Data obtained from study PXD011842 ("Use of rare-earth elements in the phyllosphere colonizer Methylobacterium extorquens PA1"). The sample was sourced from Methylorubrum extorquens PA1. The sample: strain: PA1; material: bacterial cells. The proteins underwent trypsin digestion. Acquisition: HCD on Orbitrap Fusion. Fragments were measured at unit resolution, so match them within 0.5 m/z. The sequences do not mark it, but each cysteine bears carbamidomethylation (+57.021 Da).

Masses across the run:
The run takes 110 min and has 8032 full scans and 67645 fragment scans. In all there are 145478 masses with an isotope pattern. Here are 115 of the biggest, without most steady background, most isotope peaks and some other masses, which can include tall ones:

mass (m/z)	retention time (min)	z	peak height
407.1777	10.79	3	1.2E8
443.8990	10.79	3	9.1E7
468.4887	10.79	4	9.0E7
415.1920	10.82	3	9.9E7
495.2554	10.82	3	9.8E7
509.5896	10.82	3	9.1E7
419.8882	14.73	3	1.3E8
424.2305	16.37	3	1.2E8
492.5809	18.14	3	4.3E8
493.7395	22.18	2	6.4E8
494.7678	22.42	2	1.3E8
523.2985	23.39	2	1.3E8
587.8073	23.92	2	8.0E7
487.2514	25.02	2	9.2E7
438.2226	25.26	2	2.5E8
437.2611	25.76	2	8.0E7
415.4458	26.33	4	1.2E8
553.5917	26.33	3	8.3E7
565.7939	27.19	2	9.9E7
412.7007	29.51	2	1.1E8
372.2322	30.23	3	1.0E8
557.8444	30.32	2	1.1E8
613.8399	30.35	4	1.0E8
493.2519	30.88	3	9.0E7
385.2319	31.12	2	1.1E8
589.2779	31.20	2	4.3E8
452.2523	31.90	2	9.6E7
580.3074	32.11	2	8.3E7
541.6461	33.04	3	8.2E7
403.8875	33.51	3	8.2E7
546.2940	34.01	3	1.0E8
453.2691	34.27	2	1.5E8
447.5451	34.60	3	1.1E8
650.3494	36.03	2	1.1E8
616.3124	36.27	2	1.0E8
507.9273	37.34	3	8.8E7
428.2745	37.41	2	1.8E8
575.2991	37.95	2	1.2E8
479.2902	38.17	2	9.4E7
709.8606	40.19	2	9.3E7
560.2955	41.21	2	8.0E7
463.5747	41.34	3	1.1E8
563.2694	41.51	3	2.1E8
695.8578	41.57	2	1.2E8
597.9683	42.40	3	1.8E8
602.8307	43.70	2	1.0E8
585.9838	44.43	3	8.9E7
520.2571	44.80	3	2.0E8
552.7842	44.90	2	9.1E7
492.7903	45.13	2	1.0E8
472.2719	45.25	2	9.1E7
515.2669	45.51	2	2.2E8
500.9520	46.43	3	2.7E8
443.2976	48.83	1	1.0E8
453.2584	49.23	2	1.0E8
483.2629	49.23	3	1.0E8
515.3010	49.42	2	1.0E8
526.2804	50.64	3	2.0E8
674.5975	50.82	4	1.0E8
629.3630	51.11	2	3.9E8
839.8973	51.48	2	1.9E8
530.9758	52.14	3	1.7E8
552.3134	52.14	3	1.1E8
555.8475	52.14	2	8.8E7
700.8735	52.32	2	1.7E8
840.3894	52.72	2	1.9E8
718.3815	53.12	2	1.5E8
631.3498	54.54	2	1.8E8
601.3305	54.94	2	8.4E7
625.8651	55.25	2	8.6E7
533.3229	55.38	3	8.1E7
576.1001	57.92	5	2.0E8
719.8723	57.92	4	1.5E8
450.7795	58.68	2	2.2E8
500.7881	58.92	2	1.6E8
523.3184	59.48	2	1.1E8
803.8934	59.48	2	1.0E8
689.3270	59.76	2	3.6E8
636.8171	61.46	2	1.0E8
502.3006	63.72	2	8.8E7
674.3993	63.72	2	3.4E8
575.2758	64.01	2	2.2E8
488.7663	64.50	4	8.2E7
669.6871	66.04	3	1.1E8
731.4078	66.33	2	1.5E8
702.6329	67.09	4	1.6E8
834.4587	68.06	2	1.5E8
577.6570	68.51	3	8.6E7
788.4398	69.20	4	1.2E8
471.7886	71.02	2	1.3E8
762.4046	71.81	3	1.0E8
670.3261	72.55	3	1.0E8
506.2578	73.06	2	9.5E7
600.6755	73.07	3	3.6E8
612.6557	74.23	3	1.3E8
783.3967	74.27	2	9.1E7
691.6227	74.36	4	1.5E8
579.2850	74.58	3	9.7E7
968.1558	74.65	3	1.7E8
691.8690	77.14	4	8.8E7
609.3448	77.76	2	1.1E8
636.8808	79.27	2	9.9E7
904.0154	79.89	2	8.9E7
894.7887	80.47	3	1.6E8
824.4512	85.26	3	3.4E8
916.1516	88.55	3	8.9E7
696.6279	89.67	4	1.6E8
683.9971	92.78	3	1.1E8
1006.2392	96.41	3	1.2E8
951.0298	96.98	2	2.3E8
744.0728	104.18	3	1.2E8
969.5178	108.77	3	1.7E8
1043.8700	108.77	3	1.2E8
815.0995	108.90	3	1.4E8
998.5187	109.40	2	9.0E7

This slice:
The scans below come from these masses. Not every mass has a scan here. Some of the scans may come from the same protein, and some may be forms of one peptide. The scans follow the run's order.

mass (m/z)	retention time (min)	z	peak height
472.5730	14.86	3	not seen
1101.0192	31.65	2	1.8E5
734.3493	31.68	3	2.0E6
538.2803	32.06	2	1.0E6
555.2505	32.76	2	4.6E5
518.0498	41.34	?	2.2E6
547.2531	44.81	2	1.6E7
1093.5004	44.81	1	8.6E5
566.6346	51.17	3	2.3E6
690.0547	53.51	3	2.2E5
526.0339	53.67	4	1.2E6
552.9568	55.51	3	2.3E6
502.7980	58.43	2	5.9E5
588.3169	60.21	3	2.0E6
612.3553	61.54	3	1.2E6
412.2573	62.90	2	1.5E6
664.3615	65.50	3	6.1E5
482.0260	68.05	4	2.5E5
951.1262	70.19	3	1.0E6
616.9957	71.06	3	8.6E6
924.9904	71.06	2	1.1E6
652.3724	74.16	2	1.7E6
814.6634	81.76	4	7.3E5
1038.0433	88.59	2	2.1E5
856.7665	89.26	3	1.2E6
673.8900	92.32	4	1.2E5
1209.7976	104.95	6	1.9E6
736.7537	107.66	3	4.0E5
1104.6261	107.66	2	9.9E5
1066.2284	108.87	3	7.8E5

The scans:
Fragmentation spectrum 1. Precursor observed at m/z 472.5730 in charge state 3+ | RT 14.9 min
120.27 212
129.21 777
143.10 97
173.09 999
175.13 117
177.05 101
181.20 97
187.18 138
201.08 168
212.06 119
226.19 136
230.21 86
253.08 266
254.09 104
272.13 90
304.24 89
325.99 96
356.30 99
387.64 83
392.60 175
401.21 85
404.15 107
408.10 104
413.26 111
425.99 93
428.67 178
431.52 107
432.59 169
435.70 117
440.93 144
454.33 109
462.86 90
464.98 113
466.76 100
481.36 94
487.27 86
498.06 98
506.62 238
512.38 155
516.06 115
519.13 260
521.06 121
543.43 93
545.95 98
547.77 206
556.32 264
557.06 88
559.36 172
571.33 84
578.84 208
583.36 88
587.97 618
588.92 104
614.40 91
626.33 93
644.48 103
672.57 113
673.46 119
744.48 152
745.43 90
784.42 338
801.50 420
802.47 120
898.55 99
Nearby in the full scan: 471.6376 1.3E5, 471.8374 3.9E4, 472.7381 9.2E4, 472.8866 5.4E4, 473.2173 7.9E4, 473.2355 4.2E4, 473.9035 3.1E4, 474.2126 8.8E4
Identified fragments: {"175.13": "y1", "272.13": "y2", "744.48": "y6", "801.50": "y7", "401.21": "y7^2+", "559.36": "y10^2+", "587.97": "y11^2+", "644.48": "y12^2+", "129.21": "b2", "672.57": "b8", "784.42": "y7-17", "487.27": "y4 or b6", "516.06": "y9^2+ or b11^2+", "745.43": "y6 13C", "802.47": "y7 13C"}
Proposed peptides:
1) AGLGSTKGPCTNPR | almost certain
From: Alpha/beta hydrolase domain-containing protein (BK022_10605, A0A1S1P5Z6, Methylorubrum extorquens)

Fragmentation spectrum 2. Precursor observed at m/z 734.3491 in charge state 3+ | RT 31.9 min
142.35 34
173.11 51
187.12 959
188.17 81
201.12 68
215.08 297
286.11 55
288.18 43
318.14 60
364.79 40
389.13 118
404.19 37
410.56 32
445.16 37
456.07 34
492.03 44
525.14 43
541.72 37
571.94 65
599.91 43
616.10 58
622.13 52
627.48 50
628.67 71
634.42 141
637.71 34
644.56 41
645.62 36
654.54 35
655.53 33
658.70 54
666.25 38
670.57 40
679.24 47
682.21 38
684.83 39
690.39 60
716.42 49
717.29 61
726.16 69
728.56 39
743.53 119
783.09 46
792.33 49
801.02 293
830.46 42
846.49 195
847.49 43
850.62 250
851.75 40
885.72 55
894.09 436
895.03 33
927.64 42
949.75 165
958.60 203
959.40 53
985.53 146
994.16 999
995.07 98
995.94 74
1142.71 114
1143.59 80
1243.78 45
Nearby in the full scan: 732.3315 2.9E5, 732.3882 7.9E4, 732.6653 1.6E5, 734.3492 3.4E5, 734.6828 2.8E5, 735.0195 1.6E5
Identified fragments: {"634.42": "y5", "846.49": "y7", "1142.71": "y10", "571.94": "y10^2+", "1243.78": "y11", "743.53": "y13^2+", "801.02": "y14^2+", "850.62": "y15^2+", "894.09": "y16^2+", "994.16": "y18^2+", "716.42": "b7", "949.75": "y17-18^2+", "187.12": "a2", "958.60": "b9 or y17^2+", "847.49": "y7 13C", "1143.59": "y10 13C"}
Proposed peptides:
1) TIAESVDQNTPAKPDTERND | almost certain
From: chorismate mutase (BK022_20690, A0A1S1P272, Methylorubrum extorquens)

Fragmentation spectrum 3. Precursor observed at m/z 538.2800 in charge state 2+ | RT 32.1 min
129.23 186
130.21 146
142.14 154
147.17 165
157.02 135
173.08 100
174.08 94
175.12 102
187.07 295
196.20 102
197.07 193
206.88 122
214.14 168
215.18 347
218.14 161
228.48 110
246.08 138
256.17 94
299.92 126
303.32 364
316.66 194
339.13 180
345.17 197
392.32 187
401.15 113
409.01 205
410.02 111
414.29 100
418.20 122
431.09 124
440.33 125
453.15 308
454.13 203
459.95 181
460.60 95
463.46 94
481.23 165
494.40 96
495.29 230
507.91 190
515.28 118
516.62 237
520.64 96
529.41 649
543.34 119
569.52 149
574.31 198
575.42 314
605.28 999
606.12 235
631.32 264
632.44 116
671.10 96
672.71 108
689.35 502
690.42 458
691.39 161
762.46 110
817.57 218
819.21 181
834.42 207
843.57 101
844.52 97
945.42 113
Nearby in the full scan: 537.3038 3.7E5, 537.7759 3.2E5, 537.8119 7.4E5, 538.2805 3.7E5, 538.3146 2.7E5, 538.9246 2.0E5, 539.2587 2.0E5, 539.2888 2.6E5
Identified fragments: {"175.12": "y1", "246.08": "y2", "345.17": "y3", "605.28": "y5", "303.32": "y5^2+", "834.42": "y7", "157.02": "y1-18", "339.13": "b3-17", "453.15": "b4-18", "214.14": "a2", "529.41": "prec-18^2+", "606.12": "y5 13C"}
Proposed peptides:
1) QLNDPYVAR | highly likely
From: Ribosomal RNA large subunit methyltransferase E (rlmE, A0A1S1P0R3, Methylorubrum extorquens)

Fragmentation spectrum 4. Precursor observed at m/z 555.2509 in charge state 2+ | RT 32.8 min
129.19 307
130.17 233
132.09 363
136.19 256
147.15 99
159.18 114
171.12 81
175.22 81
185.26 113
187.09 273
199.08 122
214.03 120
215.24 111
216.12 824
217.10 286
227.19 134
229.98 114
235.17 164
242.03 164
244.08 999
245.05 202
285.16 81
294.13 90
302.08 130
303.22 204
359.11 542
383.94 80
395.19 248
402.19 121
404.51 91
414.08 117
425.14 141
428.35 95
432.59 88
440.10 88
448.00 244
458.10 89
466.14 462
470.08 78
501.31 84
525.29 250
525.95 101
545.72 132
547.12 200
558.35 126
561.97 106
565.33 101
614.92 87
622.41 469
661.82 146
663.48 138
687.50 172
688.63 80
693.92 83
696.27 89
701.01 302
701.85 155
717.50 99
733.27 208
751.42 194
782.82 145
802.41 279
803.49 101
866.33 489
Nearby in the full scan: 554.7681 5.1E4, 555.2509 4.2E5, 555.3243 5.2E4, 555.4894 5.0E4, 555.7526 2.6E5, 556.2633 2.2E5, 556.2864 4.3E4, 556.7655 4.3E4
Identified fragments: {"147.15": "y1", "294.13": "y2", "395.19": "y3", "466.14": "y4", "565.33": "y5", "622.41": "y6", "751.42": "y7", "866.33": "y8", "244.08": "b2", "359.11": "b3", "470.08": "b4-18", "216.12": "a2", "159.18": "Imm-W"}
Proposed peptides:
1) GWDEGVATM(ox)K | almost certain
From: Peptidyl-prolyl cis-trans isomerase (Mchl_5109, B7KU82, Methylorubrum extorquens)

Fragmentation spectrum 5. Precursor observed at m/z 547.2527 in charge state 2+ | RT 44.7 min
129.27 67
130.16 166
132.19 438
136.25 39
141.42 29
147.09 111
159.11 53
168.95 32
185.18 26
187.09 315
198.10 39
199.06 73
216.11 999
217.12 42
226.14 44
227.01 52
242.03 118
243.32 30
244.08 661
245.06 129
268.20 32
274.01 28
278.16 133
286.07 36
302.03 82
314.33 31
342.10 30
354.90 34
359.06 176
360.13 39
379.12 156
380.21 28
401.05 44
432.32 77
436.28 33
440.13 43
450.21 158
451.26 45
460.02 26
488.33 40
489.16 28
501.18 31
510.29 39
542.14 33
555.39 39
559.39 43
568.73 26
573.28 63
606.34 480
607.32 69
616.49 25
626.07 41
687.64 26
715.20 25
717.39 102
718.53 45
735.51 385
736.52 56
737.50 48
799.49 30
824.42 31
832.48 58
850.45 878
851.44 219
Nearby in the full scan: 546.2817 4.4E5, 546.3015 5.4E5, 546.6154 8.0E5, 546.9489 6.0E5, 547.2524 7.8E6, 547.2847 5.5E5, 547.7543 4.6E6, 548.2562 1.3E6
Compared with scan 4, the neutral mass is about 16.00 Da lighter. Recurring here: that scan's b2, b3 and y1. Moved by the same mass: scan 4's y2 to 278.16, y3 to 379.12, y4 to 450.21, y6 to 606.34, y7 to 735.51.
Identified fragments: {"147.09": "y1", "278.16": "y2", "379.12": "y3", "450.21": "y4", "606.34": "y6", "735.51": "y7", "850.45": "y8", "244.08": "b2", "359.06": "b3", "715.20": "b7", "130.16": "y1-17", "717.39": "y7-18", "226.14": "b2-18", "216.11": "a2", "159.11": "Imm-W", "360.13": "b3 13C", "380.21": "y3 13C", "451.26": "y4 13C", "607.32": "y6 13C", "718.53": "y7-18 13C", "736.52": "y7 13C", "851.44": "y8 13C"}
Proposed peptides:
1) GWDEGVATMK | almost certain
From: Peptidyl-prolyl cis-trans isomerase (Mchl_5109, B7KU82, Methylorubrum extorquens)

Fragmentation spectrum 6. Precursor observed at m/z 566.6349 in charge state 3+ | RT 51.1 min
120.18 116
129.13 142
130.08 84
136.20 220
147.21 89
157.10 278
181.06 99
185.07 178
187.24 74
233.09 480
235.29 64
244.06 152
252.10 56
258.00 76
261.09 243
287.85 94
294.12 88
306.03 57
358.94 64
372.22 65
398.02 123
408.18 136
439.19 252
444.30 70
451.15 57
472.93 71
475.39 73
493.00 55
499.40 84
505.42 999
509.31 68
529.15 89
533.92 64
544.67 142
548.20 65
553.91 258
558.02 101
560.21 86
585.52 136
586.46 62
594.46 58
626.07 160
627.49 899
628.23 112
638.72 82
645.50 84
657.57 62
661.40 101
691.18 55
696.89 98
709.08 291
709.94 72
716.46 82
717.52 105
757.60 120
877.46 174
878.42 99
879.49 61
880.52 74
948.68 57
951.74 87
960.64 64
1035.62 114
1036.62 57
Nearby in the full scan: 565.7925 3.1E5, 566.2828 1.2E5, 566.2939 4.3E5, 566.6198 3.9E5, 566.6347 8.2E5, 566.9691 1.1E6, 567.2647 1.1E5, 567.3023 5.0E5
Identified fragments: {"147.21": "y1", "294.12": "y2", "877.46": "y8", "439.19": "y8^2+", "948.68": "y9", "1035.62": "y10", "553.91": "y11^2+", "627.49": "y12^2+", "709.08": "y13^2+", "757.60": "y14^2+", "505.42": "y14^3+", "529.15": "y15^3+", "185.07": "b2", "129.13": "y1-18", "548.20": "y5-17", "509.31": "y10-18^2+", "157.10": "a2", "120.18": "Imm-F", "136.20": "Imm-Y", "878.42": "y8 13C", "1036.62": "y10 13C"}
Proposed peptides:
1) LAPYFASAPSKAEAFK | almost certain
From: ABC-type nitrate/sulfonate/bicarbonate transport systems periplasmic components-like protein (Mchl_4846, B7KSE4, Methylorubrum extorquens)

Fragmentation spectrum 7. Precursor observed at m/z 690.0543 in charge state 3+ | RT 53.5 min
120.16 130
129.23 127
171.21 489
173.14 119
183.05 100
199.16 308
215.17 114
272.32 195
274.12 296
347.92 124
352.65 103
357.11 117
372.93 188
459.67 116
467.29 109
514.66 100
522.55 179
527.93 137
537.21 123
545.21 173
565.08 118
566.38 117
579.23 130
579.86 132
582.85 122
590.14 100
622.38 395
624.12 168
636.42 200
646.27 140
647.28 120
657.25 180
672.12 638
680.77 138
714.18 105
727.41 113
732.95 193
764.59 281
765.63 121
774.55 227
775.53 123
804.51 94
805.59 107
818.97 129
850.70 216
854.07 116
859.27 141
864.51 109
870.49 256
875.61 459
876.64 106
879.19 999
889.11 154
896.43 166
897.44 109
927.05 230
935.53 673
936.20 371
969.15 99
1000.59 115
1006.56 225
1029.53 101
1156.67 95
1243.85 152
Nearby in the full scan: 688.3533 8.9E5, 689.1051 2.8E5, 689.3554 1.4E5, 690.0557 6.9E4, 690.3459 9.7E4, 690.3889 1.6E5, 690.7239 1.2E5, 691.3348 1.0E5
Identified fragments: {"545.21": "y5", "522.55": "y10^2+", "1156.67": "y11", "579.23": "y11^2+", "1243.85": "y12", "622.38": "y12^2+", "672.12": "y13^2+", "764.59": "y15^2+", "850.70": "y17^2+", "879.19": "y18^2+", "935.53": "y19^2+", "624.12": "y19^3+", "657.25": "y20^3+", "199.16": "b2", "171.21": "a2"}
Proposed peptides:
1) VVIGGDGQVSLGQTIVKGNAR | highly likely
From: ATP-dependent protease subunit HslV (hslV, A9W0F2, Methylorubrum extorquens)

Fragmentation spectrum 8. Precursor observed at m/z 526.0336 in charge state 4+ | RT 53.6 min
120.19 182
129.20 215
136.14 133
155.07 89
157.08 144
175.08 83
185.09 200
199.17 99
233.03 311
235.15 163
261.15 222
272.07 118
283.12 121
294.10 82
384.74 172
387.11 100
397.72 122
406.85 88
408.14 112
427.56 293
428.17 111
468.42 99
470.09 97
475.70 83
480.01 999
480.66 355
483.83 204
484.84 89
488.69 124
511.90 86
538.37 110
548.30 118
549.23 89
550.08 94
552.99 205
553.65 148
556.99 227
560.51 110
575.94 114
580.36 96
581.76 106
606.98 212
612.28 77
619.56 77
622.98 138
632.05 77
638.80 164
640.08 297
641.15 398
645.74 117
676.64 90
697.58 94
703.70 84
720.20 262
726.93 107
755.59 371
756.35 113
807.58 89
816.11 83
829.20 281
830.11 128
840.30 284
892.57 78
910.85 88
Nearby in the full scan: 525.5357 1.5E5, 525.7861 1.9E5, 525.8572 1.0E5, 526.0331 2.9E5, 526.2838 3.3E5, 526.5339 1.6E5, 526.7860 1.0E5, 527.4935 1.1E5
Against scan 6, the neutral mass is about 403.22 Da heavier. Recurring here: scan 6's b2 and y2. Moved by the same mass, divided by the ion's charge: scan 6's y8^2+ to 641.15 (y11^2+ here), y11^2+ to 755.59 (y14^2+ here), y12^2+ to 829.20 (y15^2+ here), y13^2+ to 910.85 (y16^2+ here).
Identified fragments: {"294.10": "y2", "697.58": "y5", "641.15": "y11^2+", "676.64": "y12^2+", "720.20": "y13^2+", "480.66": "y13^3+", "755.59": "y14^2+", "829.20": "y15^2+", "910.85": "y16^2+", "185.09": "b2", "632.05": "y11-18^2+", "157.08": "a2", "120.19": "Imm-F", "136.14": "Imm-Y"}
Proposed peptides:
1) LAPYFASAPSKAEAFKQFK | almost certain
From: ABC-type nitrate/sulfonate/bicarbonate transport systems periplasmic components-like protein (Mchl_4846, B7KSE4, Methylorubrum extorquens)

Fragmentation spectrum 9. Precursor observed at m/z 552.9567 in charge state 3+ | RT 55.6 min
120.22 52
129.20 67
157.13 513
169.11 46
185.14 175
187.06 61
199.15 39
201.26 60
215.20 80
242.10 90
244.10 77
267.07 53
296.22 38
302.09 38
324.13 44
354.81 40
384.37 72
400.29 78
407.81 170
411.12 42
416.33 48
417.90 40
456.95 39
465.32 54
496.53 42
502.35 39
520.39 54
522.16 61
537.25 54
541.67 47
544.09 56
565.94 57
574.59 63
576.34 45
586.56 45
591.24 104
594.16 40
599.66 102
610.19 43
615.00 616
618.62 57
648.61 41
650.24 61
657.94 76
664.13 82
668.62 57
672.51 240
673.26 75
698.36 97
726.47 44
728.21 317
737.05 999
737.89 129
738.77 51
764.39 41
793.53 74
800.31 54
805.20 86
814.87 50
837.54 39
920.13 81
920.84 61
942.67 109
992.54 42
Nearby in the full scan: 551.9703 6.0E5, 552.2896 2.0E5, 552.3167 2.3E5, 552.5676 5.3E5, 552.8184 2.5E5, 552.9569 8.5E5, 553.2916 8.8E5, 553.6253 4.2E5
Identified fragments: {"407.81": "y7^2+", "465.32": "y8^2+", "672.51": "y12^2+", "737.05": "y13^2+", "793.53": "y14^2+", "185.14": "b2", "728.21": "b7", "411.12": "b4-18", "157.13": "a2", "615.00": "y11^2+ or b6", "664.13": "b13^2+ or y12-17^2+"}
Proposed peptides:
1) ALEDGELDAEAIVRR | almost certain
From: ATP-dependent protease subunit HslV (hslV, A9W0F2, Methylorubrum extorquens)

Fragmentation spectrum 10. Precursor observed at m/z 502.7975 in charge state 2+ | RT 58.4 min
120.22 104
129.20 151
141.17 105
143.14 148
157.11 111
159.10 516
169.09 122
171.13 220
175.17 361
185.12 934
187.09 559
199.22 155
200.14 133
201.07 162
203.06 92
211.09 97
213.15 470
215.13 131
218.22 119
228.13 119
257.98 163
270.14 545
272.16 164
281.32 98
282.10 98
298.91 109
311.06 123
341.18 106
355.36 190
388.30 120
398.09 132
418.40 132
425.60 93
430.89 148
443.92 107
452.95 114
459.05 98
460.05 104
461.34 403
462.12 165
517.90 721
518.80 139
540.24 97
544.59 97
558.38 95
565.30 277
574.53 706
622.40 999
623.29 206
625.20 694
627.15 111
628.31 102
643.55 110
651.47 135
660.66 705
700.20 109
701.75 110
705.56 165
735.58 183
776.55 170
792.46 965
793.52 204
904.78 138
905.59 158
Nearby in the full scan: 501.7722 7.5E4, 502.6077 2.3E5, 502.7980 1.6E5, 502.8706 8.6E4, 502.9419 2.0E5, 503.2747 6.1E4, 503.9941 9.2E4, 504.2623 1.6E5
Identified fragments: {"175.17": "y1", "418.40": "y4", "565.30": "y5", "622.40": "y6", "735.58": "y7", "792.46": "y8", "905.59": "y9", "213.15": "b2", "270.14": "b3", "157.11": "y1-18", "185.12": "a2", "355.36": "a4", "120.22": "Imm-F", "623.29": "y6 13C", "793.52": "y8 13C"}
Proposed peptides:
1) VLGIGFAATR | almost certain
From: Alpha/beta hydrolase domain-containing protein (BK022_10605, A0A1S1P5Z6, Methylorubrum extorquens)

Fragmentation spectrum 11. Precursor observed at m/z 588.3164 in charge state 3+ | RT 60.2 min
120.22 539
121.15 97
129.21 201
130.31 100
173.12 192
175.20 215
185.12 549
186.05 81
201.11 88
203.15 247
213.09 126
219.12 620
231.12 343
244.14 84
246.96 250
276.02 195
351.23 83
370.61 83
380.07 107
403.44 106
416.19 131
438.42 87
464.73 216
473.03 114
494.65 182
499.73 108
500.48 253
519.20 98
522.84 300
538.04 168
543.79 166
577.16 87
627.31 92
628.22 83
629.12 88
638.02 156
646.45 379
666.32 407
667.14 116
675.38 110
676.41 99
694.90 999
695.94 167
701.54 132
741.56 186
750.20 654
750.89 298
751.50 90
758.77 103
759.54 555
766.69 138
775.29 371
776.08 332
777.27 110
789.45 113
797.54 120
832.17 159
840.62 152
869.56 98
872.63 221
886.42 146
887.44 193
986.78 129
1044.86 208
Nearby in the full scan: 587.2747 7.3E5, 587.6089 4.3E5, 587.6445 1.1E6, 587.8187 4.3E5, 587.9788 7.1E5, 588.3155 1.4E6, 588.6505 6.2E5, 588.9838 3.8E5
Identified fragments: {"175.20": "y1", "646.45": "y5", "759.54": "y6", "872.63": "y7", "522.84": "y9^2+", "638.02": "y11^2+", "666.32": "y12^2+", "694.90": "y13^2+", "741.56": "y6-18", "219.12": "a2", "120.22": "Imm-F"}
Proposed peptides:
1) VFQGGTEGDLLTELKR | almost certain
From: Ribosomal RNA large subunit methyltransferase E (rlmE, A0A1S1P0R3, Methylorubrum extorquens)

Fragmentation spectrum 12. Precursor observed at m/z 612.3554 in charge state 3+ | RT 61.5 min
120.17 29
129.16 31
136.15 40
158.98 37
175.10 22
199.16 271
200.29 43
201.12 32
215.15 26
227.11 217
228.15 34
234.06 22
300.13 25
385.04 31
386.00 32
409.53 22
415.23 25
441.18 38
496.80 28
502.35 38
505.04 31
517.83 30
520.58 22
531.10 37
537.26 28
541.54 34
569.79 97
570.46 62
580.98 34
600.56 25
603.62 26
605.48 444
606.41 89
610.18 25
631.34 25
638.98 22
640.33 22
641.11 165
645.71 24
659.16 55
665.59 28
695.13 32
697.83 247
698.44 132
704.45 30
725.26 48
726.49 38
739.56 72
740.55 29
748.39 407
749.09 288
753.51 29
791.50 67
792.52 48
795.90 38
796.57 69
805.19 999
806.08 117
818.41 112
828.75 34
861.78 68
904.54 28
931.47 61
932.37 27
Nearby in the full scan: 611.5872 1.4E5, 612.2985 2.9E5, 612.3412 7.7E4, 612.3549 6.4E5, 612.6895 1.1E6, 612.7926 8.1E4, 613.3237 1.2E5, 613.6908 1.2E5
Identified fragments: {"175.10": "y1", "569.79": "y11^2+", "605.48": "y12^2+", "641.11": "y13^2+", "697.83": "y14^2+", "748.39": "y15^2+", "805.19": "y16^2+", "227.11": "b2", "199.16": "a2"}
Proposed peptides:
1) LLLTNAAGSLRPEIGPGR | almost certain
From: Purine nucleoside phosphorylase (xapA, Q8VMV0, Methylorubrum extorquens)

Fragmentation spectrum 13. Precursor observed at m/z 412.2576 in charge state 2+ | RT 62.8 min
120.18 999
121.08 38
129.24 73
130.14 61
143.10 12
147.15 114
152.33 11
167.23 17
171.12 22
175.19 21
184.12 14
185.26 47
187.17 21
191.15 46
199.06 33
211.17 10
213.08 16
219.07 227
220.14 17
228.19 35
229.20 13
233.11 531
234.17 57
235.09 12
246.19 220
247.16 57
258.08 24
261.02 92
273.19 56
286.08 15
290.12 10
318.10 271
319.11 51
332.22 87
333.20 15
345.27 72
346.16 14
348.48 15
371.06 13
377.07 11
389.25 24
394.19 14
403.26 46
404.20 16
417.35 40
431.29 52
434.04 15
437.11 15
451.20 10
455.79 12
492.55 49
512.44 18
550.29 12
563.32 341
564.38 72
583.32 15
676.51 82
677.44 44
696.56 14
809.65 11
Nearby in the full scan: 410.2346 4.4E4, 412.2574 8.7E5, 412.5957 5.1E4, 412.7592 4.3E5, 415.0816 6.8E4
Identified fragments: {"147.15": "y1", "246.19": "y2", "345.27": "y3", "563.32": "y5", "676.51": "y6", "261.02": "b2", "332.22": "b3", "677.44": "b6", "228.19": "y2-18", "233.11": "a2", "403.26": "prec-18^2+", "564.38": "y5 13C"}
Proposed peptides:
1) FLAFVVK | almost certain
From: chorismate mutase (BK022_20690, A0A1S1P272, Methylorubrum extorquens)

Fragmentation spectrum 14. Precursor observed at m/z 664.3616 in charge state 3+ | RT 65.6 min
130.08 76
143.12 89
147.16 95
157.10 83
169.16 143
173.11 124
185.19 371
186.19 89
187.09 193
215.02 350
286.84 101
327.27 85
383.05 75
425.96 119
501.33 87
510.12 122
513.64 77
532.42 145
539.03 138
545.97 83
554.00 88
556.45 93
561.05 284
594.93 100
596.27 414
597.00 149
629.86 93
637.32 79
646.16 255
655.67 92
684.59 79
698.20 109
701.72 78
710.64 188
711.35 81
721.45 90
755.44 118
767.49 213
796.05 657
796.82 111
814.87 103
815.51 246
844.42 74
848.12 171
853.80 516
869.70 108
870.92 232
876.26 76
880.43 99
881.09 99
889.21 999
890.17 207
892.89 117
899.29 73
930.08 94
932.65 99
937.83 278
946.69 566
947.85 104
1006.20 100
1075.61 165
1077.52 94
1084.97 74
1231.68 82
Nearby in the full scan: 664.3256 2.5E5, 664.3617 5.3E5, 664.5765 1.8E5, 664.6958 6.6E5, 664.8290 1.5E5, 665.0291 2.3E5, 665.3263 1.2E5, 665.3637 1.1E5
Identified fragments: {"532.42": "y10^2+", "561.05": "y11^2+", "596.27": "y12^2+", "646.16": "y13^2+", "710.64": "y14^2+", "767.49": "y15^2+", "796.05": "y16^2+", "853.80": "y17^2+", "889.21": "y18^2+", "946.69": "y19^2+", "215.02": "b2", "157.10": "y1-18", "932.65": "y9-18", "844.42": "y17-18^2+", "383.05": "b4-18", "187.09": "a2"}
Proposed peptides:
1) VDADGNEVAGIRLPAVAAPR | almost certain
From: Alpha/beta hydrolase domain-containing protein (BK022_10605, A0A1S1P5Z6, Methylorubrum extorquens)

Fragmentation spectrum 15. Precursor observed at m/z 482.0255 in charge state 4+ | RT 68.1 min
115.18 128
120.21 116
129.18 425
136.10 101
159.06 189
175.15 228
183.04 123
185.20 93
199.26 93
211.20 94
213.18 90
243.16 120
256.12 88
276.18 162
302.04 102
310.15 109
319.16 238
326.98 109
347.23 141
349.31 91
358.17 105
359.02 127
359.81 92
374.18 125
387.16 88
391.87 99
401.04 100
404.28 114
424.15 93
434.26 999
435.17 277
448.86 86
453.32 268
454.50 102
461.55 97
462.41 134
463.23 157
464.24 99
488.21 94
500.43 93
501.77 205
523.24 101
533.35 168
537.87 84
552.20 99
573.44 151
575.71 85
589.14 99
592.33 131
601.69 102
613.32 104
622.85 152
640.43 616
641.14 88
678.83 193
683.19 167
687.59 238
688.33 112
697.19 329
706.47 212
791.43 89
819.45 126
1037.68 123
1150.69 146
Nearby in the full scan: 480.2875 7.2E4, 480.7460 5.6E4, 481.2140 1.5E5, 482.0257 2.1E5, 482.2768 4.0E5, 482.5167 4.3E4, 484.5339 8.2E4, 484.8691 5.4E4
Identified fragments: {"175.15": "y1", "276.18": "y2", "347.23": "y3", "434.26": "y4", "533.35": "y5", "573.44": "y10^2+", "622.85": "y11^2+", "687.59": "y12^2+", "115.18": "b2", "243.16": "b3", "453.32": "b5", "1150.69": "b11", "640.43": "b12^2+", "697.19": "b13^2+", "435.17": "y4 13C", "454.50": "b5 13C"}
Proposed peptides:
1) GGKPIVEVVRDELVSATR | almost certain
From: Alpha/beta hydrolase domain-containing protein (BK022_10605, A0A1S1P5Z6, Methylorubrum extorquens)

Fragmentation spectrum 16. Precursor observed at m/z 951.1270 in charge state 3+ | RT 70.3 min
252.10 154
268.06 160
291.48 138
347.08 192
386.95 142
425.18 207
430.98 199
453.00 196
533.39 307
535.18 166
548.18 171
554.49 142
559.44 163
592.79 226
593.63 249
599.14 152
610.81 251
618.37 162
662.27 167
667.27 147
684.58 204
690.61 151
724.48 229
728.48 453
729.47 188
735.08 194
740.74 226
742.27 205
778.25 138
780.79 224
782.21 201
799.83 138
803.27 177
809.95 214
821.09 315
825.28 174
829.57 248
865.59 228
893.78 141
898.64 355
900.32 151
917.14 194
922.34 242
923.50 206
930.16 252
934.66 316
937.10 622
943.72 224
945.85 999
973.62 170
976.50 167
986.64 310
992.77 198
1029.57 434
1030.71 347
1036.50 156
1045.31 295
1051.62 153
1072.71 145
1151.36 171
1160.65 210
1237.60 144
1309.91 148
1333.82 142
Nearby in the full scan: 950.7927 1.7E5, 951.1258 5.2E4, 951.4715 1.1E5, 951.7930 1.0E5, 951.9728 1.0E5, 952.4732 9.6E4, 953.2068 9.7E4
Identified fragments: nothing assigned
Proposed peptides: not identified

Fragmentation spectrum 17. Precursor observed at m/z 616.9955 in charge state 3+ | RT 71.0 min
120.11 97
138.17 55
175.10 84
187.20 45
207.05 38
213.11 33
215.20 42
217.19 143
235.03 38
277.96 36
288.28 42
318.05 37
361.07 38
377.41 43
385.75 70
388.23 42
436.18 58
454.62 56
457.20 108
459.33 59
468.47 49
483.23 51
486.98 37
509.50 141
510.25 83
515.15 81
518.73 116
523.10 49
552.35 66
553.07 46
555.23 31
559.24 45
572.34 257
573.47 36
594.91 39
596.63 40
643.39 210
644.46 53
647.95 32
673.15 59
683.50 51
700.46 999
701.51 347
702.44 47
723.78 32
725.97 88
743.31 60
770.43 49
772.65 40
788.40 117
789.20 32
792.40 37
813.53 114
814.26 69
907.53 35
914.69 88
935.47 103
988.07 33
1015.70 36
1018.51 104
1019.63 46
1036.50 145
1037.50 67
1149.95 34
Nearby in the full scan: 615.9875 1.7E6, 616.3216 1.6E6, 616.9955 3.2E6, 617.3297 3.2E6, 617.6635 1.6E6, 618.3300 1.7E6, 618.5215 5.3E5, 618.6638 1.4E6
Identified fragments: {"175.10": "y1", "288.28": "y2", "572.34": "y5", "643.39": "y6", "700.46": "y7", "813.53": "y8", "914.69": "y9", "457.20": "b4", "788.40": "b7", "935.47": "b8", "468.47": "b8^2+", "1036.50": "b9", "518.73": "b9^2+", "770.43": "b7-18", "1018.51": "b9-18", "120.11": "Imm-F", "573.47": "y5 13C", "644.46": "y6 13C", "701.51": "y7 13C", "789.20": "b7 13C", "1019.63": "b9-18 13C", "1037.50": "b9 13C"}
Proposed peptides:
1) DRGQPFSFTIGAGQVIR | almost certain
From: Peptidyl-prolyl cis-trans isomerase (Mchl_5109, B7KU82, Methylorubrum extorquens)

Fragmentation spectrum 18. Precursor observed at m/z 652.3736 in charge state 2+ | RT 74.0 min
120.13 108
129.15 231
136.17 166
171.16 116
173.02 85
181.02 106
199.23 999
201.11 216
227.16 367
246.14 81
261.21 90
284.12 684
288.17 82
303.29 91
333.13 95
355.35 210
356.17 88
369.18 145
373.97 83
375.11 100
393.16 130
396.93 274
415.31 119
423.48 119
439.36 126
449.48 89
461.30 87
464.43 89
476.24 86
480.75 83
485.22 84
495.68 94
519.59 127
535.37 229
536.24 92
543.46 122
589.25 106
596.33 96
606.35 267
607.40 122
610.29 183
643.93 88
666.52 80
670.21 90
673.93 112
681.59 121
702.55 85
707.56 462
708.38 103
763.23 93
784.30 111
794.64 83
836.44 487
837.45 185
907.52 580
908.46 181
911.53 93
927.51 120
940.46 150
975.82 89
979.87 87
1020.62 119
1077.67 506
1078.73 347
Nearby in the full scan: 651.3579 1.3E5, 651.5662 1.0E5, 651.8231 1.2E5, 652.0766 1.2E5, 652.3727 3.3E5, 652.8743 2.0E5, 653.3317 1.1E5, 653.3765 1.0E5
Identified fragments: {"246.14": "y2", "393.16": "y3", "464.43": "y4", "535.37": "y5", "606.35": "y6", "707.56": "y7", "836.44": "y8", "907.52": "y9", "1020.62": "y10", "1077.67": "y11", "227.16": "b2", "284.12": "b3", "911.53": "b10", "199.23": "a2", "120.13": "Imm-F", "536.24": "y5 13C", "607.40": "y6 13C", "708.38": "y7 13C", "837.45": "y8 13C", "908.46": "y9 13C", "1078.73": "y11 13C"}
Proposed peptides:
1) IIGLAETAAAFAR | almost certain
From: a variant or close relative of Ribosomal RNA large subunit methyltransferase E (rlmE, A0A1S1P0R3, Methylorubrum extorquens)

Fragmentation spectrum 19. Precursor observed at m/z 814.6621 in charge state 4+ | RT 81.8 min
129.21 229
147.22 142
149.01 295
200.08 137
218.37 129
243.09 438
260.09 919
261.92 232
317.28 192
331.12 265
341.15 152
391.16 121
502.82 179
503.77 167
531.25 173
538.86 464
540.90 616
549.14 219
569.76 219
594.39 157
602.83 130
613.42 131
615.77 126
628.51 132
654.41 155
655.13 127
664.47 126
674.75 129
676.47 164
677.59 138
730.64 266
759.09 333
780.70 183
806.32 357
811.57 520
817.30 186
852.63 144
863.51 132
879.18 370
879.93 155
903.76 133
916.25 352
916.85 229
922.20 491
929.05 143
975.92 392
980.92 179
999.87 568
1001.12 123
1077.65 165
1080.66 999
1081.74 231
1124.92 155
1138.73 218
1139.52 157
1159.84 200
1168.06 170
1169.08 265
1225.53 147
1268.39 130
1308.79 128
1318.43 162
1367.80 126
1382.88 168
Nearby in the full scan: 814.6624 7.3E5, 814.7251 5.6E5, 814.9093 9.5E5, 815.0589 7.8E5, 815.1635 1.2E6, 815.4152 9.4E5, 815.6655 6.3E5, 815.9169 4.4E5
Identified fragments: {"147.22": "y1", "317.28": "y3", "676.47": "y6", "1168.06": "y22^2+", "1268.39": "y24^2+", "879.18": "y25^3+", "975.92": "y27^3+", "999.87": "y28^3+", "260.09": "b2", "331.12": "b3", "1308.79": "y25-18^2+", "243.09": "b2-17", "654.41": "y12^2+ or b12^2+"}
Proposed peptides:
1) MQAYQVSIGTLDKEAPTDGLFDAKPFDAVK | highly likely
From: ABC-type nitrate/sulfonate/bicarbonate transport systems periplasmic components-like protein (Mchl_4846, B7KSE4, Methylorubrum extorquens)

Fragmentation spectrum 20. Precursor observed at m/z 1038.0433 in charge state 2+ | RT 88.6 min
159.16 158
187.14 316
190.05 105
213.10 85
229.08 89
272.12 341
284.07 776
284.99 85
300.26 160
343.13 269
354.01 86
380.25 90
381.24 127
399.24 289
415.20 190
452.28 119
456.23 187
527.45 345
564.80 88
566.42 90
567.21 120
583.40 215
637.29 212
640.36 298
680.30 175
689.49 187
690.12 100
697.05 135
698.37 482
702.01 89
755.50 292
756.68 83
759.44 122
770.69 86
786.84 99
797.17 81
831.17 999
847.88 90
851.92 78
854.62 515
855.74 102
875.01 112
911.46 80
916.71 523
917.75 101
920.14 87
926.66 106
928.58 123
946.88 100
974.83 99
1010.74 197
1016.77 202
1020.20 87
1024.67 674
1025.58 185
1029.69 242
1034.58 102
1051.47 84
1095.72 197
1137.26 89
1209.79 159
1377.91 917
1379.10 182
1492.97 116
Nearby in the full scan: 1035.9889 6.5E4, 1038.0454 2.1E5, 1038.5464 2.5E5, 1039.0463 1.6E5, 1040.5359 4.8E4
Identified fragments: {"343.13": "y3", "456.23": "y4", "527.45": "y5", "640.36": "y6", "755.50": "y7", "854.62": "y8", "1024.67": "y10", "1095.72": "y11", "1209.79": "y12", "1377.91": "y14", "689.49": "y14^2+", "1492.97": "y15", "831.17": "y17^2+", "187.14": "b2", "300.26": "b3", "415.20": "b4", "583.40": "b6", "698.37": "b7", "1051.47": "b11", "680.30": "b7-18", "1034.58": "b11-17", "159.16": "a2", "272.12": "y2 or a3", "756.68": "y7 13C", "855.74": "y8 13C", "1025.58": "y10 13C", "1379.10": "y14 13C"}
Proposed peptides:
1) GELDPADPANAGIVDIALAPR | almost certain
From: Alpha/beta hydrolase domain-containing protein (BK022_10605, A0A1S1P5Z6, Methylorubrum extorquens)

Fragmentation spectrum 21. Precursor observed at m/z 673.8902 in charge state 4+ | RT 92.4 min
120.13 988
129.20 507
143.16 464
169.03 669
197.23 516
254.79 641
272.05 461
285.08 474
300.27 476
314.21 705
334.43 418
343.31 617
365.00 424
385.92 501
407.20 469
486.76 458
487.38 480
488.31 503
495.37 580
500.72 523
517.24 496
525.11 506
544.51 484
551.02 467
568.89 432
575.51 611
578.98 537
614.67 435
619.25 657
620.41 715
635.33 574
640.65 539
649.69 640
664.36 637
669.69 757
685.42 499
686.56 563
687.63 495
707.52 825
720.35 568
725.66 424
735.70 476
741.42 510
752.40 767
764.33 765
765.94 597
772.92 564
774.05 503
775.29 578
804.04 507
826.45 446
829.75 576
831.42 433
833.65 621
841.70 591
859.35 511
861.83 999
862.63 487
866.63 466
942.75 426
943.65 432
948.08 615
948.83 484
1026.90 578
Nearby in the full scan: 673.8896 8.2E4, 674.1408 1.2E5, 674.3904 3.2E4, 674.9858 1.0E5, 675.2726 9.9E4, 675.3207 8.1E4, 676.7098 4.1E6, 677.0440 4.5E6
Identified fragments: {"517.24": "y4", "859.35": "y7", "707.52": "y13^2+", "764.33": "y14^2+", "948.08": "y18^2+", "685.42": "b6", "343.31": "b6^2+", "640.65": "b12^2+", "669.69": "prec-18^4+"}
Proposed peptides:
1) SLREQAIATPVLILSALGQVDDRVK | highly likely
From: Response regulator in two-component regulatory system with CusS, regulation of copper resistance (cusR, A0A2N9AZL0, Methylorubrum extorquens)

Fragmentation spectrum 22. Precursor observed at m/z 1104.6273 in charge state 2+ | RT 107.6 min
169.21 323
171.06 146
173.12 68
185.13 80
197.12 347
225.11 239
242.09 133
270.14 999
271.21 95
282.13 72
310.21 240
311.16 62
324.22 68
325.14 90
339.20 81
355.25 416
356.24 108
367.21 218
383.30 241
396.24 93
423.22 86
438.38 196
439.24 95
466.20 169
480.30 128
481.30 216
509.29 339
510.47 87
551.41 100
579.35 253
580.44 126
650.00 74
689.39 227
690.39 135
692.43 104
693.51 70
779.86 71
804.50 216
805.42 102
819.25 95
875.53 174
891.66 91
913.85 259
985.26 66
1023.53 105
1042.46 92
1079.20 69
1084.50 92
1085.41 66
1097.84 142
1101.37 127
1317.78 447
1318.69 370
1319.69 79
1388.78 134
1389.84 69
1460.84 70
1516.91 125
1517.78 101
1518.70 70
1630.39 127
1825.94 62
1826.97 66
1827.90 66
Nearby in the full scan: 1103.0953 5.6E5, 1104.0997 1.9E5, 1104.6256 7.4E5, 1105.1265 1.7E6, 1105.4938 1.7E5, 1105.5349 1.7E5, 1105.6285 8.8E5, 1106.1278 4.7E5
Identified fragments: {"689.39": "y6", "804.50": "y7", "875.53": "y8", "1317.78": "y12", "1388.78": "y13", "1516.91": "y15", "1825.94": "y18", "913.85": "y18^2+", "171.06": "b2", "270.14": "b3", "383.30": "b4", "480.30": "b5", "579.35": "b6", "692.43": "b7", "891.66": "b10", "355.25": "a4", "551.41": "a6", "242.09": "a3 or y2-18", "580.44": "b6 13C", "805.42": "y7 13C", "1318.69": "y12 13C", "1389.84": "y13 13C", "1517.78": "y15 13C", "1826.97": "y18 13C"}
Proposed peptides:
1) IGVIPVIGAAPVFVAN(deam)GEGWLK | highly likely
From: ABC-type nitrate/sulfonate/bicarbonate transport systems periplasmic components-like protein (Mchl_4846, B7KSE4, Methylorubrum extorquens)

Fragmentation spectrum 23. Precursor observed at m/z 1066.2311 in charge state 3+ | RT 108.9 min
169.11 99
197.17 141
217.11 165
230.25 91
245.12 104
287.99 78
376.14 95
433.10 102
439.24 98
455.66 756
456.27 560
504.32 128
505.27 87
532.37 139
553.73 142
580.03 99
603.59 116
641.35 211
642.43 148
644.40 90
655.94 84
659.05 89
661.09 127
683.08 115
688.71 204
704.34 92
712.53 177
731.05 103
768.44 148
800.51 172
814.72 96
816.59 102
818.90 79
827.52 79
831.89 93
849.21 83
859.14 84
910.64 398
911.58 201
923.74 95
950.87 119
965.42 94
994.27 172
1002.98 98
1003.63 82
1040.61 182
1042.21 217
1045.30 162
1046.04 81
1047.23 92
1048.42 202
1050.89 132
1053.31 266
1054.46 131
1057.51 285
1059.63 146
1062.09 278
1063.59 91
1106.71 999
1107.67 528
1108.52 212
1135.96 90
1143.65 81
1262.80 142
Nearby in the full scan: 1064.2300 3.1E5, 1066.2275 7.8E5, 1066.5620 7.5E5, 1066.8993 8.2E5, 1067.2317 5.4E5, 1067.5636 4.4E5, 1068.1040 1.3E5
Identified fragments: {"641.35": "y6", "712.53": "y7", "910.64": "y9", "455.66": "y9^2+", "1106.71": "y11", "603.59": "y12^2+", "1262.80": "y13", "1143.65": "b11", "1046.04": "b20^2+", "287.99": "a3", "911.58": "y9 13C", "1107.67": "y11 13C"}
Proposed peptides:
1) LSDQTLVEAADIGFPFMVGVPVPTAPNAIAR | highly likely
From: Alpha/beta hydrolase domain-containing protein (BK022_10605, A0A1S1P5Z6, Methylorubrum extorquens)

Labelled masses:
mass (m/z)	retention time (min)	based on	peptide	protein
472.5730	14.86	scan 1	AGLGSTKGPCTNPR	Alpha/beta hydrolase domain-containing protein (A0A1S1P5Z6)
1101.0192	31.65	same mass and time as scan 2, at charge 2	TIAESVDQNTPAKPDTERND	chorismate mutase (A0A1S1P272)
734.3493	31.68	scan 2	TIAESVDQNTPAKPDTERND	chorismate mutase (A0A1S1P272)
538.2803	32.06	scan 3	QLNDPYVAR	rlmE
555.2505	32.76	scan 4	GWDEGVATM(ox)K	Peptidyl-prolyl cis-trans isomerase (B7KU82)
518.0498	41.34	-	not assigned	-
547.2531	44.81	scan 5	GWDEGVATMK	Peptidyl-prolyl cis-trans isomerase (B7KU82)
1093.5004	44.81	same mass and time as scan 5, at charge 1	GWDEGVATMK	Peptidyl-prolyl cis-trans isomerase (B7KU82)
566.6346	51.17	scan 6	LAPYFASAPSKAEAFK	ABC-type nitrate/sulfonate/bicarbonate transport systems periplasmic components-like protein (B7KSE4)
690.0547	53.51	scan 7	VVIGGDGQVSLGQTIVKGNAR	hslV
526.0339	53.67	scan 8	LAPYFASAPSKAEAFKQFK	ABC-type nitrate/sulfonate/bicarbonate transport systems periplasmic components-like protein (B7KSE4)
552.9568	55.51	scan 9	ALEDGELDAEAIVRR	hslV
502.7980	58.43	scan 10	VLGIGFAATR	Alpha/beta hydrolase domain-containing protein (A0A1S1P5Z6)
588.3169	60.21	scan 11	VFQGGTEGDLLTELKR	rlmE
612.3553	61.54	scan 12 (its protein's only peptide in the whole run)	LLLTNAAGSLRPEIGPGR	xapA (rests on one peptide)
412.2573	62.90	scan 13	FLAFVVK	chorismate mutase (A0A1S1P272)
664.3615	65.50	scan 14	VDADGNEVAGIRLPAVAAPR	Alpha/beta hydrolase domain-containing protein (A0A1S1P5Z6)
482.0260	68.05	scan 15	GGKPIVEVVRDELVSATR	Alpha/beta hydrolase domain-containing protein (A0A1S1P5Z6)
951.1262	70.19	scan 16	not assigned	-
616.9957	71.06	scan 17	DRGQPFSFTIGAGQVIR	Peptidyl-prolyl cis-trans isomerase (B7KU82)
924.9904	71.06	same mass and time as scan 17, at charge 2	DRGQPFSFTIGAGQVIR	Peptidyl-prolyl cis-trans isomerase (B7KU82)
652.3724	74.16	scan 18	IIGLAETAAAFAR	a variant or close relative of rlmE
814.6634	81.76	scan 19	MQAYQVSIGTLDKEAPTDGLFDAKPFDAVK	ABC-type nitrate/sulfonate/bicarbonate transport systems periplasmic components-like protein (B7KSE4)
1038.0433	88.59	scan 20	GELDPADPANAGIVDIALAPR	Alpha/beta hydrolase domain-containing protein (A0A1S1P5Z6)
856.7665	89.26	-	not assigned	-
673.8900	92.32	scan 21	SLREQAIATPVLILSALGQVDDRVK	cusR
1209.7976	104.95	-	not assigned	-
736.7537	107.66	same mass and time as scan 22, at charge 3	IGVIPVIGAAPVFVAN(deam)GEGWLK	ABC-type nitrate/sulfonate/bicarbonate transport systems periplasmic components-like protein (B7KSE4)
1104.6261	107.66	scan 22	IGVIPVIGAAPVFVAN(deam)GEGWLK	ABC-type nitrate/sulfonate/bicarbonate transport systems periplasmic components-like protein (B7KSE4)
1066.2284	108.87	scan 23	LSDQTLVEAADIGFPFMVGVPVPTAPNAIAR	Alpha/beta hydrolase domain-containing protein (A0A1S1P5Z6)

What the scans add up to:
- Scans 1, 10, 14, 15, 20 and 23: 6 peptides of Alpha/beta hydrolase domain-containing protein (BK022_10605, A0A1S1P5Z6, Methylorubrum extorquens). These scans cover residues 56-76, 177-194, 269-278, 445-458, 492-522 and 544-563 of its 652 residues.
- Scans 2 and 13: 2 peptides of chorismate mutase (BK022_20690, A0A1S1P272, Methylorubrum extorquens). These scans cover residues 82-88 and 96-115 of its 115 residues.
- Scans 3, 11 and 18: 3 peptides of Ribosomal RNA large subunit methyltransferase E (rlmE, A0A1S1P0R3, Methylorubrum extorquens) or of its close relatives.
- Scans 4, 5 and 17: 2 peptides of Peptidyl-prolyl cis-trans isomerase (Mchl_5109, B7KU82, Methylorubrum extorquens). These scans cover residues 74-100 of its 140 residues.
- Scans 6, 8, 19 and 22: 4 peptides of ABC-type nitrate/sulfonate/bicarbonate transport systems periplasmic components-like protein (Mchl_4846, B7KSE4, Methylorubrum extorquens). These scans cover residues 34-55, 120-138 and 310-339 of its 341 residues.
- Scans 7 and 9: 2 peptides of ATP-dependent protease subunit HslV (hslV, A9W0F2, Methylorubrum extorquens). These scans cover residues 25-45 and 148-162 of its 186 residues.